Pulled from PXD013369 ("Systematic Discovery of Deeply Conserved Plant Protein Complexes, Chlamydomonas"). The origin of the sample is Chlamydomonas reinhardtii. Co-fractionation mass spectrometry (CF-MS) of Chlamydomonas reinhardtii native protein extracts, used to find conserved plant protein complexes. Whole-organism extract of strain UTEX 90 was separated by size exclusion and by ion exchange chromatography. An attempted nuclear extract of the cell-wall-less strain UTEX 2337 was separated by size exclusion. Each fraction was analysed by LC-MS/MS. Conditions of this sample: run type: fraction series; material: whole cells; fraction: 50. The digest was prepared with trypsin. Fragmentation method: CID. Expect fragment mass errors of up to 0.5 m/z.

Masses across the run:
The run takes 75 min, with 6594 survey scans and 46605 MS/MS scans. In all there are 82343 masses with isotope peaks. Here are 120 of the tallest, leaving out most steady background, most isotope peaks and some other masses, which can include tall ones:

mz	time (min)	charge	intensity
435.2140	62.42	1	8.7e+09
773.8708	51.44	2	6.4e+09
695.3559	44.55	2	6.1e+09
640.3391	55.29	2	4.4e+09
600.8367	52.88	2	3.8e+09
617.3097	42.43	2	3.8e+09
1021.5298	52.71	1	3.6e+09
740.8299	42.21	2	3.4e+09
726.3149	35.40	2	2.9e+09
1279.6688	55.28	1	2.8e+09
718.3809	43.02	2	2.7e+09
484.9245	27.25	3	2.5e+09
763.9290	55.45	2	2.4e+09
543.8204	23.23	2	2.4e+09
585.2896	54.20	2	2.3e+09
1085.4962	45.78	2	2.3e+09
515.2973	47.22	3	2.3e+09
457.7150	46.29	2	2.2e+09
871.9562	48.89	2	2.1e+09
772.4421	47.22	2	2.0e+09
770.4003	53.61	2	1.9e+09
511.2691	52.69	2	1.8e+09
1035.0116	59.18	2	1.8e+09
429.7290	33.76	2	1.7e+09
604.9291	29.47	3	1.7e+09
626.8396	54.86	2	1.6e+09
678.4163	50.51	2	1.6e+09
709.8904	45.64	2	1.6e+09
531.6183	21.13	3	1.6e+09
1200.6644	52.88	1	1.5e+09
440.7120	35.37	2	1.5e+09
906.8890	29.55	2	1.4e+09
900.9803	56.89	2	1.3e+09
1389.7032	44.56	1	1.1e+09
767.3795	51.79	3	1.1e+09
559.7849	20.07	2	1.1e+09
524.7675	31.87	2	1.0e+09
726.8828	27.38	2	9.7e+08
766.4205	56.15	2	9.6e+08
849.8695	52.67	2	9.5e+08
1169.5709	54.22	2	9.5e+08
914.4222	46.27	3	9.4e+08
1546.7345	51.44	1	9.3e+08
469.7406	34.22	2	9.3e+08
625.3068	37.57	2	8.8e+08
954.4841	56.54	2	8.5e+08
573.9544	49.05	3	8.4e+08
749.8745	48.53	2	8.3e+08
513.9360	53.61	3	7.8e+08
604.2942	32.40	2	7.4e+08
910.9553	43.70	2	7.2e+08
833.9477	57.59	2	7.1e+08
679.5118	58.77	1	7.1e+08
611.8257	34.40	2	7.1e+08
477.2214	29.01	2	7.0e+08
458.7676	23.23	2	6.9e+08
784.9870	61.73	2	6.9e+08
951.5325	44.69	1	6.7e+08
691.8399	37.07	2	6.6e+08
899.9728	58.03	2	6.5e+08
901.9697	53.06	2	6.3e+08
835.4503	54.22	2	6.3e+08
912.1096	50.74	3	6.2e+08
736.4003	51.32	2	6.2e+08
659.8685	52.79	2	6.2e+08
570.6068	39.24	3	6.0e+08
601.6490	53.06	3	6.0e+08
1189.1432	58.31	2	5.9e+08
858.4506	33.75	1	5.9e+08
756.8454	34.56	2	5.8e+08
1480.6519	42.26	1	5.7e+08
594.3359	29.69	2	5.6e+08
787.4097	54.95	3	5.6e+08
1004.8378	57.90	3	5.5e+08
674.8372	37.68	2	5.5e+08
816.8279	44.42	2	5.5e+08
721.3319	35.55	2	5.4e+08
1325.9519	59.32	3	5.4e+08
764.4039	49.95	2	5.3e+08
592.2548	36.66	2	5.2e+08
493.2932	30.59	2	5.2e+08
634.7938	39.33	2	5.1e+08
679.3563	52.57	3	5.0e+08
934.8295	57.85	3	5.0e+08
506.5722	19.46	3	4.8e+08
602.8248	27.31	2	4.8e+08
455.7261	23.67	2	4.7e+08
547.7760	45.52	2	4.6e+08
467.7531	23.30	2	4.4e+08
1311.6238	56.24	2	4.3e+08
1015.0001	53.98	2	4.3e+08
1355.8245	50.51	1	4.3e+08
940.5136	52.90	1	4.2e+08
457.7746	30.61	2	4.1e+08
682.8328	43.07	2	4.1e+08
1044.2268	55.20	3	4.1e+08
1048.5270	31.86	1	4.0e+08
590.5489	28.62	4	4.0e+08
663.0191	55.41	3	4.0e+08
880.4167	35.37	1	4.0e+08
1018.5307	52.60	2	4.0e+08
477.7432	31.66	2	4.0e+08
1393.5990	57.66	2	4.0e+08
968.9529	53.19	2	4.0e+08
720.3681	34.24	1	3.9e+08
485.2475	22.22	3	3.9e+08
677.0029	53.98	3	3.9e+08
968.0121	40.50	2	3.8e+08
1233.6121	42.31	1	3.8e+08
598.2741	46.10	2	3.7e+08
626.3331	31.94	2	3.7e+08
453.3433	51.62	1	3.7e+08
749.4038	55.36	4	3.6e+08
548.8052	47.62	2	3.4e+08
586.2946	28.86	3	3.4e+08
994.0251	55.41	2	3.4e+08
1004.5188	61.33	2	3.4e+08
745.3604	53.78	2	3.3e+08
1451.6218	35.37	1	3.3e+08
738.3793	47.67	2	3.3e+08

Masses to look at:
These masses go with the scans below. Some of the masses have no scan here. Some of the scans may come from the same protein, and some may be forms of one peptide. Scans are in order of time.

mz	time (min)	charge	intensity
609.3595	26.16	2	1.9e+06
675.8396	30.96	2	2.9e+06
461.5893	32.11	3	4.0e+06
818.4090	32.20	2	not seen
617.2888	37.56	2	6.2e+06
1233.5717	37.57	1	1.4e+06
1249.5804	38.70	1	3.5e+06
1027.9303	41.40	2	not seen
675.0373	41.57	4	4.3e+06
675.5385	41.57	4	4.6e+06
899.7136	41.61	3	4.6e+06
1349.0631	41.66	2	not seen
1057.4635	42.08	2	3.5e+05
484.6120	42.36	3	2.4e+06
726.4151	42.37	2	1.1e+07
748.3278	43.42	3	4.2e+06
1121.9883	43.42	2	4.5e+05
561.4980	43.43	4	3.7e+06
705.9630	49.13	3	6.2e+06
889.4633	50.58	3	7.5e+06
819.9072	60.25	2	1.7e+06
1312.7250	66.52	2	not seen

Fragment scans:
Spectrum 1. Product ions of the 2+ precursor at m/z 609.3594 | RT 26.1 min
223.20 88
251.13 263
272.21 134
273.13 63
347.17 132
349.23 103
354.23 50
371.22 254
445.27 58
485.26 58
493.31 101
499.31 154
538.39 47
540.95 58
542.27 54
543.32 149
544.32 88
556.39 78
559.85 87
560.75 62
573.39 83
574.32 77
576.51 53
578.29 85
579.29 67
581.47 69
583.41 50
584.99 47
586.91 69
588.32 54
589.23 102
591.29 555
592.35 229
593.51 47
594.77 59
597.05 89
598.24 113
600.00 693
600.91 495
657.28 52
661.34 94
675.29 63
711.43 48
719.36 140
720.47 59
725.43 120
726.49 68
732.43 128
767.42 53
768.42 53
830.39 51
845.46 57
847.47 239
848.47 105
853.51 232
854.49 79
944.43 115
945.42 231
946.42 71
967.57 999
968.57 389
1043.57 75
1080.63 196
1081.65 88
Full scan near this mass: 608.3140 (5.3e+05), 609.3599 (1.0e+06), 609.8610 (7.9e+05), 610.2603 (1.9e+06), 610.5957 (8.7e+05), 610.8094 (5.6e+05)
Proposed peptide: HLNQILQPVR (secure, 99%)
Source protein: tyrosine--tRNA ligase (CHLRE_03g145727v5, A0A2K3DVA7)
Ions assigned: 371.22 = y3, 499.31 = y4, 725.43 = y6, 853.51 = y7, 967.57 = y8, 1080.63 = y9, 540.95 = y9(2+), 251.13 = b2, 493.31 = b4, 719.36 = b6, 847.47 = b7, 944.43 = b8, 1043.57 = b9, 354.23 = y3-NH3, 347.17 = b3-H2O, 588.32 = b5-H2O, 589.23 = b5-NH3, 830.39 = b7-NH3, 223.20 = a2, 578.29 = a5, 600.00 = prec-H2O(2+), 720.47 = b6 13C, 726.49 = y6 13C, 848.47 = b7 13C, 854.49 = y7 13C, 968.57 = y8 13C, 1081.65 = y9 13C

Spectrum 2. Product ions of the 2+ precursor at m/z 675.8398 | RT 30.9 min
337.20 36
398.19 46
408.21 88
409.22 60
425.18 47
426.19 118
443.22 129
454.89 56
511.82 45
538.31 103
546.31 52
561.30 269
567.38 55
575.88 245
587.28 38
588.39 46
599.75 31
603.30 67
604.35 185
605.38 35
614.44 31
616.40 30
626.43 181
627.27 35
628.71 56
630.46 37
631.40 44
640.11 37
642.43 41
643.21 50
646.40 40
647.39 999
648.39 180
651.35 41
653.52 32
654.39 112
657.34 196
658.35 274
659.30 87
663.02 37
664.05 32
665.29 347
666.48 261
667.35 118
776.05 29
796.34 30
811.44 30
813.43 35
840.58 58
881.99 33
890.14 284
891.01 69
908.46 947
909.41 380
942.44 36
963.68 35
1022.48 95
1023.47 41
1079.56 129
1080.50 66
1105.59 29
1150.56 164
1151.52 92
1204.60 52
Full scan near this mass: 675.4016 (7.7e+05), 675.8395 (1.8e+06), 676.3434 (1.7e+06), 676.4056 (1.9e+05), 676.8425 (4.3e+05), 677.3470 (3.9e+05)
Proposed peptide: VTAGNPC(cam)IEYVK (secure, 99%)
Source protein: tyrosine--tRNA ligase (CHLRE_03g145727v5, A0A2K3DVA7)
Ions assigned: 409.22 = y3, 538.31 = y4, 651.35 = y5, 811.44 = y6, 908.46 = y7, 454.89 = y7(2+), 1022.48 = y8, 511.82 = y8(2+), 1079.56 = y9, 1150.56 = y10, 575.88 = y10(2+), 626.43 = y11(2+), 443.22 = b5, 813.43 = b8, 942.44 = b9, 1105.59 = b10, 1204.60 = b11, 425.18 = b5-H2O, 426.19 = b5-NH3, 796.34 = b8-NH3, 909.41 = y7 13C, 1023.47 = y8 13C, 1080.50 = y9 13C, 1151.52 = y10 13C

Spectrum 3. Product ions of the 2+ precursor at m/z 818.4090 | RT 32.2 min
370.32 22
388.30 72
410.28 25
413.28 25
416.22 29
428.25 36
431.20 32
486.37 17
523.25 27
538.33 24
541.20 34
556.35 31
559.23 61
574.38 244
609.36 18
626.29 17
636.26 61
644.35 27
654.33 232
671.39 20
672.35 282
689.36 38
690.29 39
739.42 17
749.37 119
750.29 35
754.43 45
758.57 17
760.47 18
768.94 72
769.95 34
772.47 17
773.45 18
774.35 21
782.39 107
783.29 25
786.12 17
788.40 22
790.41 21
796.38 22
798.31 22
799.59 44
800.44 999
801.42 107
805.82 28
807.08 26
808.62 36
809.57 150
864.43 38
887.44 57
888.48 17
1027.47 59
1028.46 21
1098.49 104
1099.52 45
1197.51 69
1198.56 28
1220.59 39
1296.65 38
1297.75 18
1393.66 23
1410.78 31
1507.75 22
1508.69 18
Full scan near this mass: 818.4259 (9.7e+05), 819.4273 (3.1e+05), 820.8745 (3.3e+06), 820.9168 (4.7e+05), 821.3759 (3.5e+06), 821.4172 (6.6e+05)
Proposed peptide: KPNVVAYDGFEPSGR (secure, 99%)
Source protein: tyrosine--tRNA ligase (CHLRE_03g145727v5, A0A2K3DVA7)
Ions assigned: 416.22 = y4, 749.37 = y7, 864.43 = y8, 1027.47 = y9, 1098.49 = y10, 1197.51 = y11, 1296.65 = y12, 1410.78 = y13, 1507.75 = y14, 538.33 = b5, 609.36 = b6, 772.47 = b7, 887.44 = b8, 1220.59 = b11, 1393.66 = y13-NH3, 809.57 = prec-H2O(2+), 750.29 = y7 13C, 888.48 = b8 13C, 1028.46 = y9 13C, 1099.52 = y10 13C, 1198.56 = y11 13C, 1297.75 = y12 13C, 1508.69 = y14 13C

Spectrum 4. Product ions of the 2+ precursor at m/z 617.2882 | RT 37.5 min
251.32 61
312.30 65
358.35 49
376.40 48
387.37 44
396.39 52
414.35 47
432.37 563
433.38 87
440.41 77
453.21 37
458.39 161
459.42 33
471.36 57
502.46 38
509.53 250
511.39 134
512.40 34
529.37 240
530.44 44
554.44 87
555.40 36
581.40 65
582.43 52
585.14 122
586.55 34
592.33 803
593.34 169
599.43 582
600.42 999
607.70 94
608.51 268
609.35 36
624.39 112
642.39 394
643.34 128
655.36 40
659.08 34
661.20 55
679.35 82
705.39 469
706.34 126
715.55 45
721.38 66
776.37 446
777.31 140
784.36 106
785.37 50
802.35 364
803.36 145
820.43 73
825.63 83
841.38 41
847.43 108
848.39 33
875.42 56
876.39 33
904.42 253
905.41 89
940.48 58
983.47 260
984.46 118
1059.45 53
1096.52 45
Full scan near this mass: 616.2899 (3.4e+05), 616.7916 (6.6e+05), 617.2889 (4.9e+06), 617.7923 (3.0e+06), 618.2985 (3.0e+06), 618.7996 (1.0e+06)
Proposed peptide: DTLGAALC(cam)PC(cam)R (secure, 99%)
Source protein: Ferredoxin-thioredoxin reductase catalytic chain, chloroplastic (CHLRE_03g193950v5, A8IWK2)
Ions assigned: 432.37 = y3, 592.33 = y4, 705.39 = y5, 776.37 = y6, 847.43 = y7, 904.42 = y8, 509.53 = y9(2+), 387.37 = b4, 458.39 = b5, 529.37 = b6, 642.39 = b7, 802.35 = b8, 1059.45 = b10, 312.30 = b3-H2O, 440.41 = b5-H2O, 511.39 = b6-H2O, 624.39 = b7-H2O, 784.36 = b8-H2O, 608.51 = prec-H2O(2+), 433.38 = y3 13C, 459.42 = b5 13C, 512.40 = b6-H2O 13C, 530.44 = b6 13C, 593.34 = y4 13C, 643.34 = b7 13C, 706.34 = y5 13C, 777.31 = y6 13C, 785.37 = b8-H2O 13C, 803.36 = b8 13C, 848.39 = y7 13C, 905.41 = y8 13C

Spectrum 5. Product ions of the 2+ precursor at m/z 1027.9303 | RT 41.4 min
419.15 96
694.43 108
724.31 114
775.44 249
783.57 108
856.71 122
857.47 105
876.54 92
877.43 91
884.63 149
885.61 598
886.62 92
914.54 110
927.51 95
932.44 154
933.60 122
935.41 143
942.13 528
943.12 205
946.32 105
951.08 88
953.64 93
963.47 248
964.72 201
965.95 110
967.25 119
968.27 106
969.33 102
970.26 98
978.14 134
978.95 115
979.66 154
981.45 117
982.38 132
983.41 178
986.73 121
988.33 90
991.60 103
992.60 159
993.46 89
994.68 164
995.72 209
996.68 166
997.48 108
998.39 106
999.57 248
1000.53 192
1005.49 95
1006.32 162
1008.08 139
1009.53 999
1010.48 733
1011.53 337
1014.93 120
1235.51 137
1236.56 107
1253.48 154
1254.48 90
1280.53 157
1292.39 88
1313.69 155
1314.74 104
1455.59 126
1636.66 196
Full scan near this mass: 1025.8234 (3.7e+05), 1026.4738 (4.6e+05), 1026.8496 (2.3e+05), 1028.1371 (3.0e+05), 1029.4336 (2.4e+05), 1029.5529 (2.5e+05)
Proposed peptide: EAEAAQGYWNC(cam)PC(cam)VPM(ox)R (probable, 85%)
Source protein: Ferredoxin-thioredoxin reductase catalytic chain, chloroplastic (CHLRE_03g193950v5, A8IWK2)
Ions assigned: 419.15 = y3, 775.44 = y6, 935.41 = y7, 1235.51 = y9, 1455.59 = y11, 963.47 = y16(2+), 1006.32 = b9, 1280.53 = b11, 1636.66 = b14, 988.33 = b9-H2O, 1236.56 = y9 13C

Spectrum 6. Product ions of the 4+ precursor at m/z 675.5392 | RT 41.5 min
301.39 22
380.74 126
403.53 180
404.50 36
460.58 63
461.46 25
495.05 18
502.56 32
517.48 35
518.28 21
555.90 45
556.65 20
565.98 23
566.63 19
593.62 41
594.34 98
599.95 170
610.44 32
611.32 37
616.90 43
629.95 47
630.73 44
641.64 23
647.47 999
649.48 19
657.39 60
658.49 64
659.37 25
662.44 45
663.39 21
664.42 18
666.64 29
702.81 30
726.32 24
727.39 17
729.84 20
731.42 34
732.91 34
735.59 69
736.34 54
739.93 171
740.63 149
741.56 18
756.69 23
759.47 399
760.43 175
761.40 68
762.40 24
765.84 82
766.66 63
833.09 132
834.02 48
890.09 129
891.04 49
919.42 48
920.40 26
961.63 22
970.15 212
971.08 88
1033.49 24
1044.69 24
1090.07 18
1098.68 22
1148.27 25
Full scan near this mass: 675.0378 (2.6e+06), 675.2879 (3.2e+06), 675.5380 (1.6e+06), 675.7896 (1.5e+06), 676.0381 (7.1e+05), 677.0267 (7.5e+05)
Proposed peptide: HYDDKEAEAAQGYWNC(cam)PC(cam)VPMR as its M+2 isotope (secure, 99%)
Source protein: Ferredoxin-thioredoxin reductase catalytic chain, chloroplastic (CHLRE_03g193950v5, A8IWK2)
Ions assigned: 403.53 = y3, 502.56 = y4, 662.44 = y5, 759.47 = y6, 919.42 = y7, 1033.49 = y8, 301.39 = b2, 629.95 = b11(2+), 658.49 = b12(2+), 739.93 = b13(2+), 833.09 = b14(2+), 890.09 = b15(2+), 970.15 = b16(2+), 1098.68 = b18(2+), 1148.27 = b19(2+), 765.84 = b19(3+), 404.50 = y3 13C, 663.39 = y5 13C, 760.43 = y6 13C, 920.40 = y7 13C

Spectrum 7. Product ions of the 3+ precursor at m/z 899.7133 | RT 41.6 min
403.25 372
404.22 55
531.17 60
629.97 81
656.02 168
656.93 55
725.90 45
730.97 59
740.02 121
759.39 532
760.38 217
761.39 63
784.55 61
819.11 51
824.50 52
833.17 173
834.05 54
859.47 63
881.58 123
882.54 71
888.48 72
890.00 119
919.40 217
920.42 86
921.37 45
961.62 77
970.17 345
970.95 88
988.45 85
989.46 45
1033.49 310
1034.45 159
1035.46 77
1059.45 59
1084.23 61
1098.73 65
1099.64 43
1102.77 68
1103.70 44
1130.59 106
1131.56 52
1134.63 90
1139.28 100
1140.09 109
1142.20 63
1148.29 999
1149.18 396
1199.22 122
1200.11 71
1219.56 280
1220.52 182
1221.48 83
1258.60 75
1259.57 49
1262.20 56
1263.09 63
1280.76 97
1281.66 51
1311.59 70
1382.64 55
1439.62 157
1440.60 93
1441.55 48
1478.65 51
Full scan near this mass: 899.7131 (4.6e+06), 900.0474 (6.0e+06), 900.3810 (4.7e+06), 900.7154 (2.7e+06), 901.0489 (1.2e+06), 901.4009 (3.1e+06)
Proposed peptide: HYDDKEAEAAQGYWNC(cam)PC(cam)VPMR (secure, 99%)
Source protein: Ferredoxin-thioredoxin reductase catalytic chain, chloroplastic (CHLRE_03g193950v5, A8IWK2)
Ions assigned: 403.25 = y3, 759.39 = y6, 919.40 = y7, 1033.49 = y8, 1219.56 = y9, 1382.64 = y10, 1439.62 = y11, 784.55 = y12(2+), 1084.23 = y18(2+), 1199.22 = y20(2+), 1280.76 = y21(2+), 531.17 = b4, 859.47 = b7, 988.45 = b8, 1059.45 = b9, 1130.59 = b10, 1258.60 = b11, 629.97 = b11(2+), 1478.65 = b13, 740.02 = b13(2+), 833.17 = b14(2+), 890.00 = b15(2+), 970.17 = b16(2+), 1148.29 = b19(2+), 1262.20 = b21(2+), 730.97 = b13-H2O(2+), 1139.28 = b19-H2O(2+), 404.22 = y3 13C, 920.42 = y7 13C, 989.46 = b8 13C, 1034.45 = y8 13C, 1131.56 = b10 13C, 1220.52 = y9 13C, 1259.57 = b11 13C, 1440.60 = y11 13C

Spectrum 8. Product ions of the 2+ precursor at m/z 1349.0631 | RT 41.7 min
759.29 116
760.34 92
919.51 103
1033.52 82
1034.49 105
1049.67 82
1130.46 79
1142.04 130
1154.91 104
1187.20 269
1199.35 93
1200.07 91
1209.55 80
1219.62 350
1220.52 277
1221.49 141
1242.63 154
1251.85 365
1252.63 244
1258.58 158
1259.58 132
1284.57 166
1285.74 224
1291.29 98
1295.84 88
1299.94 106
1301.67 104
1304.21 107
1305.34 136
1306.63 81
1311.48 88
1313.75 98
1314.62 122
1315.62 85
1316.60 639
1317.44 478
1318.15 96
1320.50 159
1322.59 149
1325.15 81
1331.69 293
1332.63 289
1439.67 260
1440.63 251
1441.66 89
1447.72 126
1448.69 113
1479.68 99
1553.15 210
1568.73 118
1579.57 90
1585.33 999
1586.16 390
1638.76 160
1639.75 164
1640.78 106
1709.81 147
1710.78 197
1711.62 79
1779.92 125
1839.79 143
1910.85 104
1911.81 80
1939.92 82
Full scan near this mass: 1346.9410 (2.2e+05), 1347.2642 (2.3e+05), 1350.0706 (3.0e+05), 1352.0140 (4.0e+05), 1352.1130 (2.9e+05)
Same neutral mass as scan 7, in a different charge state and at about the same time. The peaks in common include scan 7's b10, b11, y6, y7, y8, y9, y11 and y20(2+).
Proposed peptide: HYDDKEAEAAQGYWNC(cam)PC(cam)VPMR (probable, 90%)
Source protein: Ferredoxin-thioredoxin reductase catalytic chain, chloroplastic (CHLRE_03g193950v5, A8IWK2)
Ions assigned: 759.29 = y6, 919.51 = y7, 1033.52 = y8, 1219.62 = y9, 1439.67 = y11, 1638.76 = y13, 1709.81 = y14, 1199.35 = y20(2+), 1130.46 = b10, 1258.58 = b11, 1910.85 = a16, 1220.52 = y9 13C, 1259.58 = b11 13C, 1440.63 = y11 13C, 1639.75 = y13 13C

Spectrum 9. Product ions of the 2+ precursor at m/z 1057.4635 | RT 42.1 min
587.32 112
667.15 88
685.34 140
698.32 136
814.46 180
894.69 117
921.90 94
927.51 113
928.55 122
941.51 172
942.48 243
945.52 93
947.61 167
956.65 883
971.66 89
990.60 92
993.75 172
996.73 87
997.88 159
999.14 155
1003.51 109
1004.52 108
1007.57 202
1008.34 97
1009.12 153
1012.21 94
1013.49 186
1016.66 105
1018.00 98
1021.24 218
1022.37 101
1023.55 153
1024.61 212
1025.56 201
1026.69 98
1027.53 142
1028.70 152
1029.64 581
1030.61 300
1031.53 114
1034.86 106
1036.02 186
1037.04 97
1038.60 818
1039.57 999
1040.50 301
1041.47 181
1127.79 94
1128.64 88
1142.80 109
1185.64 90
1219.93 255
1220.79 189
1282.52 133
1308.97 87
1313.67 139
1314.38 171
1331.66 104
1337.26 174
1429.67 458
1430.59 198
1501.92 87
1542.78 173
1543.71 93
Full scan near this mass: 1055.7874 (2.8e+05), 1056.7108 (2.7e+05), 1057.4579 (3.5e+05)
Proposed peptide: SDPNSAIFM(ox)EDTEAEVNTK (probable, 90%)
Source protein: tyrosine--tRNA ligase (CHLRE_03g145727v5, A0A2K3DVA7)
Ions assigned: 1282.52 = y11, 1429.67 = y12, 1542.78 = y13, 956.65 = y17(2+), 685.34 = b7, 814.46 = b8-H2O, 1430.59 = y12 13C, 1543.71 = y13 13C

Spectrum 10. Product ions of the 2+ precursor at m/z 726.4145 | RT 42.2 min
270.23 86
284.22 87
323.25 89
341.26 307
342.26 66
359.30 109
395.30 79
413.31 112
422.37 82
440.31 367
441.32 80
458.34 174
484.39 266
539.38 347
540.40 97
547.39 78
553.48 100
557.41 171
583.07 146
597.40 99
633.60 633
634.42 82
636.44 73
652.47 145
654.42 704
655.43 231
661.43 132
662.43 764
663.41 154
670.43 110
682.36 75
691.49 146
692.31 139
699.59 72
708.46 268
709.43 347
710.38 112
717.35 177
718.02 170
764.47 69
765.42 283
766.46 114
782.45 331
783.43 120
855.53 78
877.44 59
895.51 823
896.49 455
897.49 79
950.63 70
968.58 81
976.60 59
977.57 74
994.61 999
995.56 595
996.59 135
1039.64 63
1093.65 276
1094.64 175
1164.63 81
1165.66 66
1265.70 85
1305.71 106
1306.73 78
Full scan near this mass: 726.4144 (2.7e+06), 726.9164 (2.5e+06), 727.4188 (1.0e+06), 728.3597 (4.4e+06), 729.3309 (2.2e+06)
Proposed peptide: SVTAVVIQGLAEHK (secure, 99%)
Source protein: Ferredoxin-thioredoxin reductase catalytic chain, chloroplastic (CHLRE_03g193950v5, A8IWK2)
Ions assigned: 284.22 = y2, 413.31 = y3, 484.39 = y4, 597.40 = y5, 654.42 = y6, 782.45 = y7, 895.51 = y8, 994.61 = y9, 1093.65 = y10, 547.39 = y10(2+), 1164.63 = y11, 583.07 = y11(2+), 1265.70 = y12, 633.60 = y12(2+), 359.30 = b4, 458.34 = b5, 557.41 = b6, 670.43 = b7, 855.53 = b9, 968.58 = b10, 1039.64 = b11, 1305.71 = b13, 395.30 = y3-H2O, 636.44 = y6-H2O, 764.47 = y7-H2O, 765.42 = y7-NH3, 877.44 = y8-H2O, 976.60 = y9-H2O, 977.57 = y9-NH3, 270.23 = b3-H2O, 341.26 = b4-H2O, 440.31 = b5-H2O, 539.38 = b6-H2O, 652.47 = b7-H2O, 950.63 = b10-H2O, 717.35 = prec-H2O(2+), 540.40 = b6-H2O 13C, 655.43 = y6 13C, 766.46 = y7-NH3 13C, 783.43 = y7 13C, 896.49 = y8 13C, 995.56 = y9 13C, 1094.64 = y10 13C, 1165.66 = y11 13C, 1306.73 = b13 13C

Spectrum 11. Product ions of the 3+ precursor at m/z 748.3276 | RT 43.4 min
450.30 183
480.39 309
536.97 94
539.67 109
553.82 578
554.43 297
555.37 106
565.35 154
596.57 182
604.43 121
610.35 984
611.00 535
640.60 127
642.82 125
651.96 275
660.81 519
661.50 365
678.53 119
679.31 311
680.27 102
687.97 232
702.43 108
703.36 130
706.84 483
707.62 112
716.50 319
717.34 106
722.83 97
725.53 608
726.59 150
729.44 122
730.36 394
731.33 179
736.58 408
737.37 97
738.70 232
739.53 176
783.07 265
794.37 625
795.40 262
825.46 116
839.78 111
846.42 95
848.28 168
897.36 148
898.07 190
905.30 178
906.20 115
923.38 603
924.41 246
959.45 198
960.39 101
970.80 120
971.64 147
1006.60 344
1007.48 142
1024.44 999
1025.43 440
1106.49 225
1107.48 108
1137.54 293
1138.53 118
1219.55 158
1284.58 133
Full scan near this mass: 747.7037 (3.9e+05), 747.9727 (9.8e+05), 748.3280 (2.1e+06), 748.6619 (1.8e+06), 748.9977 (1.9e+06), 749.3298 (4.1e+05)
Proposed peptide: KEC(cam)HC(cam)MLFLTEDNDFAGR (secure, 99%)
Source protein: Ferredoxin-thioredoxin reductase catalytic chain, chloroplastic (CHLRE_03g193950v5, A8IWK2)
Ions assigned: 450.30 = y4, 565.35 = y5, 679.31 = y6, 794.37 = y7, 923.38 = y8, 1024.44 = y9, 1137.54 = y10, 1284.58 = y11, 642.82 = y11(2+), 846.42 = b6, 959.45 = b7, 480.39 = b7(2+), 1106.49 = b8, 553.82 = b8(2+), 1219.55 = b9, 610.35 = b9(2+), 660.81 = b10(2+), 725.53 = b11(2+), 783.07 = b12(2+), 839.78 = b13(2+), 897.36 = b14(2+), 1006.60 = b16(2+), 651.96 = b10-H2O(2+), 716.50 = b11-H2O(2+), 680.27 = y6 13C, 795.40 = y7 13C, 924.41 = y8 13C, 960.39 = b7 13C, 1025.43 = y9 13C, 1107.48 = b8 13C, 1138.53 = y10 13C

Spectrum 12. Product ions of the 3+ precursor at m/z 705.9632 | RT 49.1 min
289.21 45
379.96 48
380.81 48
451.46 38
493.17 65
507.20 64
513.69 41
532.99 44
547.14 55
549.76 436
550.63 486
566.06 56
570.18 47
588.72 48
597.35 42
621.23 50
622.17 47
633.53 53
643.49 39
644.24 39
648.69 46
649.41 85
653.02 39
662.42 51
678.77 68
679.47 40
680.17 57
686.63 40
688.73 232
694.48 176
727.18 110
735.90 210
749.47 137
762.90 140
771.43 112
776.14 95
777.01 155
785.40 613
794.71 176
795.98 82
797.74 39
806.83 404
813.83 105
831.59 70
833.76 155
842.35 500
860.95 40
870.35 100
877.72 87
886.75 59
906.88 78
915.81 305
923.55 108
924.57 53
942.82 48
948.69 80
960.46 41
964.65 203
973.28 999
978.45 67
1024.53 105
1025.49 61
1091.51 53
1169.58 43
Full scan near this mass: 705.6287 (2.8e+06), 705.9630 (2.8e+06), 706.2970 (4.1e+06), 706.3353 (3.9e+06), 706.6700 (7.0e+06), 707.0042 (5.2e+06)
Proposed peptide: EC(cam)HC(cam)MLFLTEDNDFAGR as its M+1 isotope (probable, 90%)
Source protein: Ferredoxin-thioredoxin reductase catalytic chain, chloroplastic (CHLRE_03g193950v5, A8IWK2)
Ions assigned: 679.47 = y6, 794.71 = y7, 923.55 = y8, 1024.53 = y9, 831.59 = b6, 978.45 = b7, 1091.51 = b8, 776.14 = b12(2+), 833.76 = b13(2+), 662.42 = y6-NH3, 960.46 = b7-H2O, 924.57 = y8 13C, 1025.49 = y9 13C

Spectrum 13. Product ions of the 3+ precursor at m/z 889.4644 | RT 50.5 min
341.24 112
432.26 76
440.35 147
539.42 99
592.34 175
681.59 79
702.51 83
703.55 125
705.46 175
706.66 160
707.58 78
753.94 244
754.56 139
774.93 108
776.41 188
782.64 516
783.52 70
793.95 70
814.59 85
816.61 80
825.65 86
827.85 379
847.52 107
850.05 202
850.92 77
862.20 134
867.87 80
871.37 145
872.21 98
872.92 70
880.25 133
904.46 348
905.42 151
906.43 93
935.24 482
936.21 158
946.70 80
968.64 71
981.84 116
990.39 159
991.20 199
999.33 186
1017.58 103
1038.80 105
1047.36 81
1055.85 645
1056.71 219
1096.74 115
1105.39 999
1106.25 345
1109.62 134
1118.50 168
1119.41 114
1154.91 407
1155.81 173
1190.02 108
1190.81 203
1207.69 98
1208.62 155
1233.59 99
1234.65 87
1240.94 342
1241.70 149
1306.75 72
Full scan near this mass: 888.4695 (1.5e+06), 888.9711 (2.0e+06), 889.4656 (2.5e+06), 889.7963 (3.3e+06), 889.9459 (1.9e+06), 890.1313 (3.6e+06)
Against scan 10, this peptide measures about 1214.56 Da heavier. The peaks in common include scan 10's b10. Moved by the same mass, divided by the ion's charge: that scan's y10(2+) to 1154.91 (y21(2+) here), y11(2+) to 1190.02 (y22(2+) here), y12(2+) to 1240.94 (y23(2+) here).
Proposed peptide: SVTAVVIQGLAEHKDTLGAALC(cam)PC(cam)R (secure, 99%)
Source protein: Ferredoxin-thioredoxin reductase catalytic chain, chloroplastic (CHLRE_03g193950v5, A8IWK2)
Ions assigned: 432.26 = y3, 592.34 = y4, 705.46 = y5, 776.41 = y6, 847.52 = y7, 904.46 = y8, 1017.58 = y9, 1118.50 = y10, 1233.59 = y11, 681.59 = y12(2+), 814.59 = y14(2+), 850.05 = y15(2+), 935.24 = y17(2+), 999.33 = y18(2+), 1055.85 = y19(2+), 1105.39 = y20(2+), 1154.91 = y21(2+), 1190.02 = y22(2+), 793.95 = y22(3+), 1240.94 = y23(2+), 827.85 = y23(3+), 968.64 = b10, 774.93 = b15(2+), 825.65 = b16(2+), 981.84 = b20(2+), 341.24 = b4-H2O, 440.35 = b5-H2O, 539.42 = b6-H2O, 816.61 = b16-H2O(2+), 872.92 = b17-H2O(2+), 905.42 = y8 13C, 1119.41 = y10 13C, 1234.65 = y11 13C

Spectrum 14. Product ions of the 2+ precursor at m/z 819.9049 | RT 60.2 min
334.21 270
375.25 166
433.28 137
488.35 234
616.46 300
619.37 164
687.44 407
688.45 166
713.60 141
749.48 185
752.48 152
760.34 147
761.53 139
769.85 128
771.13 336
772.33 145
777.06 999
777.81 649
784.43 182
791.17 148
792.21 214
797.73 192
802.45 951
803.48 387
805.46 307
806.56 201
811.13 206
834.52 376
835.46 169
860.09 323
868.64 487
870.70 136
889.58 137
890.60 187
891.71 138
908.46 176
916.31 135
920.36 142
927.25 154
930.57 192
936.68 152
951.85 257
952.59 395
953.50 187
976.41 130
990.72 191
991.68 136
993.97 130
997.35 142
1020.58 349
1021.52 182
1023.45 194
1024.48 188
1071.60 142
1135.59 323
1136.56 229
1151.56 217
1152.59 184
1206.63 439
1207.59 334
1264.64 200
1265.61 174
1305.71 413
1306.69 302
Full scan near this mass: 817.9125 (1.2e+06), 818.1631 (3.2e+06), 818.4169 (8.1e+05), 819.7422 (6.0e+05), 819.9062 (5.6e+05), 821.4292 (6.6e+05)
Proposed peptide: FWVADWFAQLNNK (secure, 99%)
Source protein: tyrosine--tRNA ligase (CHLRE_03g145727v5, A0A2K3DVA7)
Ions assigned: 375.25 = y3, 488.35 = y4, 616.46 = y5, 687.44 = y6, 834.52 = y7, 1020.58 = y8, 1135.59 = y9, 1206.63 = y10, 1305.71 = y11, 334.21 = b2, 433.28 = b3, 619.37 = b5, 805.46 = b6, 952.59 = b7, 1023.45 = b8, 1151.56 = b9, 1264.64 = b10, 811.13 = prec-H2O(2+), 688.45 = y6 13C, 806.56 = b6 13C, 835.46 = y7 13C, 953.50 = b7 13C, 1021.52 = y8 13C, 1136.56 = y9 13C, 1152.59 = b9 13C, 1207.59 = y10 13C, 1265.61 = b10 13C, 1306.69 = y11 13C

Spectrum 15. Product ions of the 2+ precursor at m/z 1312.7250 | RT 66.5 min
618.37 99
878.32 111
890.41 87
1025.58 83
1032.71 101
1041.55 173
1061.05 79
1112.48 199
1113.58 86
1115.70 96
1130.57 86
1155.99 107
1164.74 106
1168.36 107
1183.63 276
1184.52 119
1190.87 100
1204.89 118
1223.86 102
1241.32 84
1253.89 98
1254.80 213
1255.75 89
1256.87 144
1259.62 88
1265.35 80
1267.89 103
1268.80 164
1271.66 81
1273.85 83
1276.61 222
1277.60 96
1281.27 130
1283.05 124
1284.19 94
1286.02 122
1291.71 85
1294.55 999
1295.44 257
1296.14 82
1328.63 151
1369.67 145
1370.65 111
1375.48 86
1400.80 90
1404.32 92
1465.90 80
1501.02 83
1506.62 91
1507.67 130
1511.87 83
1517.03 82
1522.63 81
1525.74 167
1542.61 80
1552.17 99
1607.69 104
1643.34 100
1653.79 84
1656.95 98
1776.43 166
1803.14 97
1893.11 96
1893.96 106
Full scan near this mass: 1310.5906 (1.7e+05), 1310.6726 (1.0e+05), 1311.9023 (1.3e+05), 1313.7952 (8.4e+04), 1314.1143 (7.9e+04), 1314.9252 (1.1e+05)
Proposed peptide: not identified

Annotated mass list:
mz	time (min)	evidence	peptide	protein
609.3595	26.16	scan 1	HLNQILQPVR	tyrosine--tRNA ligase (A0A2K3DVA7)
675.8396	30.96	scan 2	VTAGNPC(cam)IEYVK	tyrosine--tRNA ligase (A0A2K3DVA7)
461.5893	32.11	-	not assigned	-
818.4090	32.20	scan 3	KPNVVAYDGFEPSGR	tyrosine--tRNA ligase (A0A2K3DVA7)
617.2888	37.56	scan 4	DTLGAALC(cam)PC(cam)R	Ferredoxin-thioredoxin reductase catalytic chain, chloroplastic (A8IWK2)
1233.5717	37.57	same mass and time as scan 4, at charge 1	DTLGAALC(cam)PC(cam)R	Ferredoxin-thioredoxin reductase catalytic chain, chloroplastic (A8IWK2)
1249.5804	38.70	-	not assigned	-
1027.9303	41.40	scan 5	EAEAAQGYWNC(cam)PC(cam)VPM(ox)R	Ferredoxin-thioredoxin reductase catalytic chain, chloroplastic (A8IWK2)
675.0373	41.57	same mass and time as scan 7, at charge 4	HYDDKEAEAAQGYWNC(cam)PC(cam)VPMR	Ferredoxin-thioredoxin reductase catalytic chain, chloroplastic (A8IWK2)
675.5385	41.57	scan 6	HYDDKEAEAAQGYWNC(cam)PC(cam)VPMR as its M+2 isotope	Ferredoxin-thioredoxin reductase catalytic chain, chloroplastic (A8IWK2)
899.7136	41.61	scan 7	HYDDKEAEAAQGYWNC(cam)PC(cam)VPMR	Ferredoxin-thioredoxin reductase catalytic chain, chloroplastic (A8IWK2)
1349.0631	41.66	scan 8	HYDDKEAEAAQGYWNC(cam)PC(cam)VPMR	Ferredoxin-thioredoxin reductase catalytic chain, chloroplastic (A8IWK2)
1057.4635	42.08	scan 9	SDPNSAIFM(ox)EDTEAEVNTK	tyrosine--tRNA ligase (A0A2K3DVA7)
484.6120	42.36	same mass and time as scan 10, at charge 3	SVTAVVIQGLAEHK	Ferredoxin-thioredoxin reductase catalytic chain, chloroplastic (A8IWK2)
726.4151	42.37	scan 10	SVTAVVIQGLAEHK	Ferredoxin-thioredoxin reductase catalytic chain, chloroplastic (A8IWK2)
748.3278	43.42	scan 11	KEC(cam)HC(cam)MLFLTEDNDFAGR	Ferredoxin-thioredoxin reductase catalytic chain, chloroplastic (A8IWK2)
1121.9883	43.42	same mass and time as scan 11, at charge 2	KEC(cam)HC(cam)MLFLTEDNDFAGR	Ferredoxin-thioredoxin reductase catalytic chain, chloroplastic (A8IWK2)
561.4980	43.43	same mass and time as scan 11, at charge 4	KEC(cam)HC(cam)MLFLTEDNDFAGR	Ferredoxin-thioredoxin reductase catalytic chain, chloroplastic (A8IWK2)
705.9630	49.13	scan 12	EC(cam)HC(cam)MLFLTEDNDFAGR as its M+1 isotope	Ferredoxin-thioredoxin reductase catalytic chain, chloroplastic (A8IWK2)
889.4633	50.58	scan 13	SVTAVVIQGLAEHKDTLGAALC(cam)PC(cam)R	Ferredoxin-thioredoxin reductase catalytic chain, chloroplastic (A8IWK2)
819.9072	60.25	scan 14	FWVADWFAQLNNK	tyrosine--tRNA ligase (A0A2K3DVA7)
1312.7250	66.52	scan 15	not assigned	-

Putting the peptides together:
- Scans 1, 2, 3, 9 and 14: 5 peptides of tyrosine--tRNA ligase (CHLRE_03g145727v5, A0A2K3DVA7). These scans cover residues 69-83, 108-120, 266-284, 294-305 and 356-365 of its 388 residues.
- Scans 4, 5, 6, 7, 8, 10, 11, 12 and 13: 7 peptides of Ferredoxin-thioredoxin reductase catalytic chain, chloroplastic (CHLRE_03g193950v5, A8IWK2). These scans cover residues 62-108 and 111-128 of its 145 residues.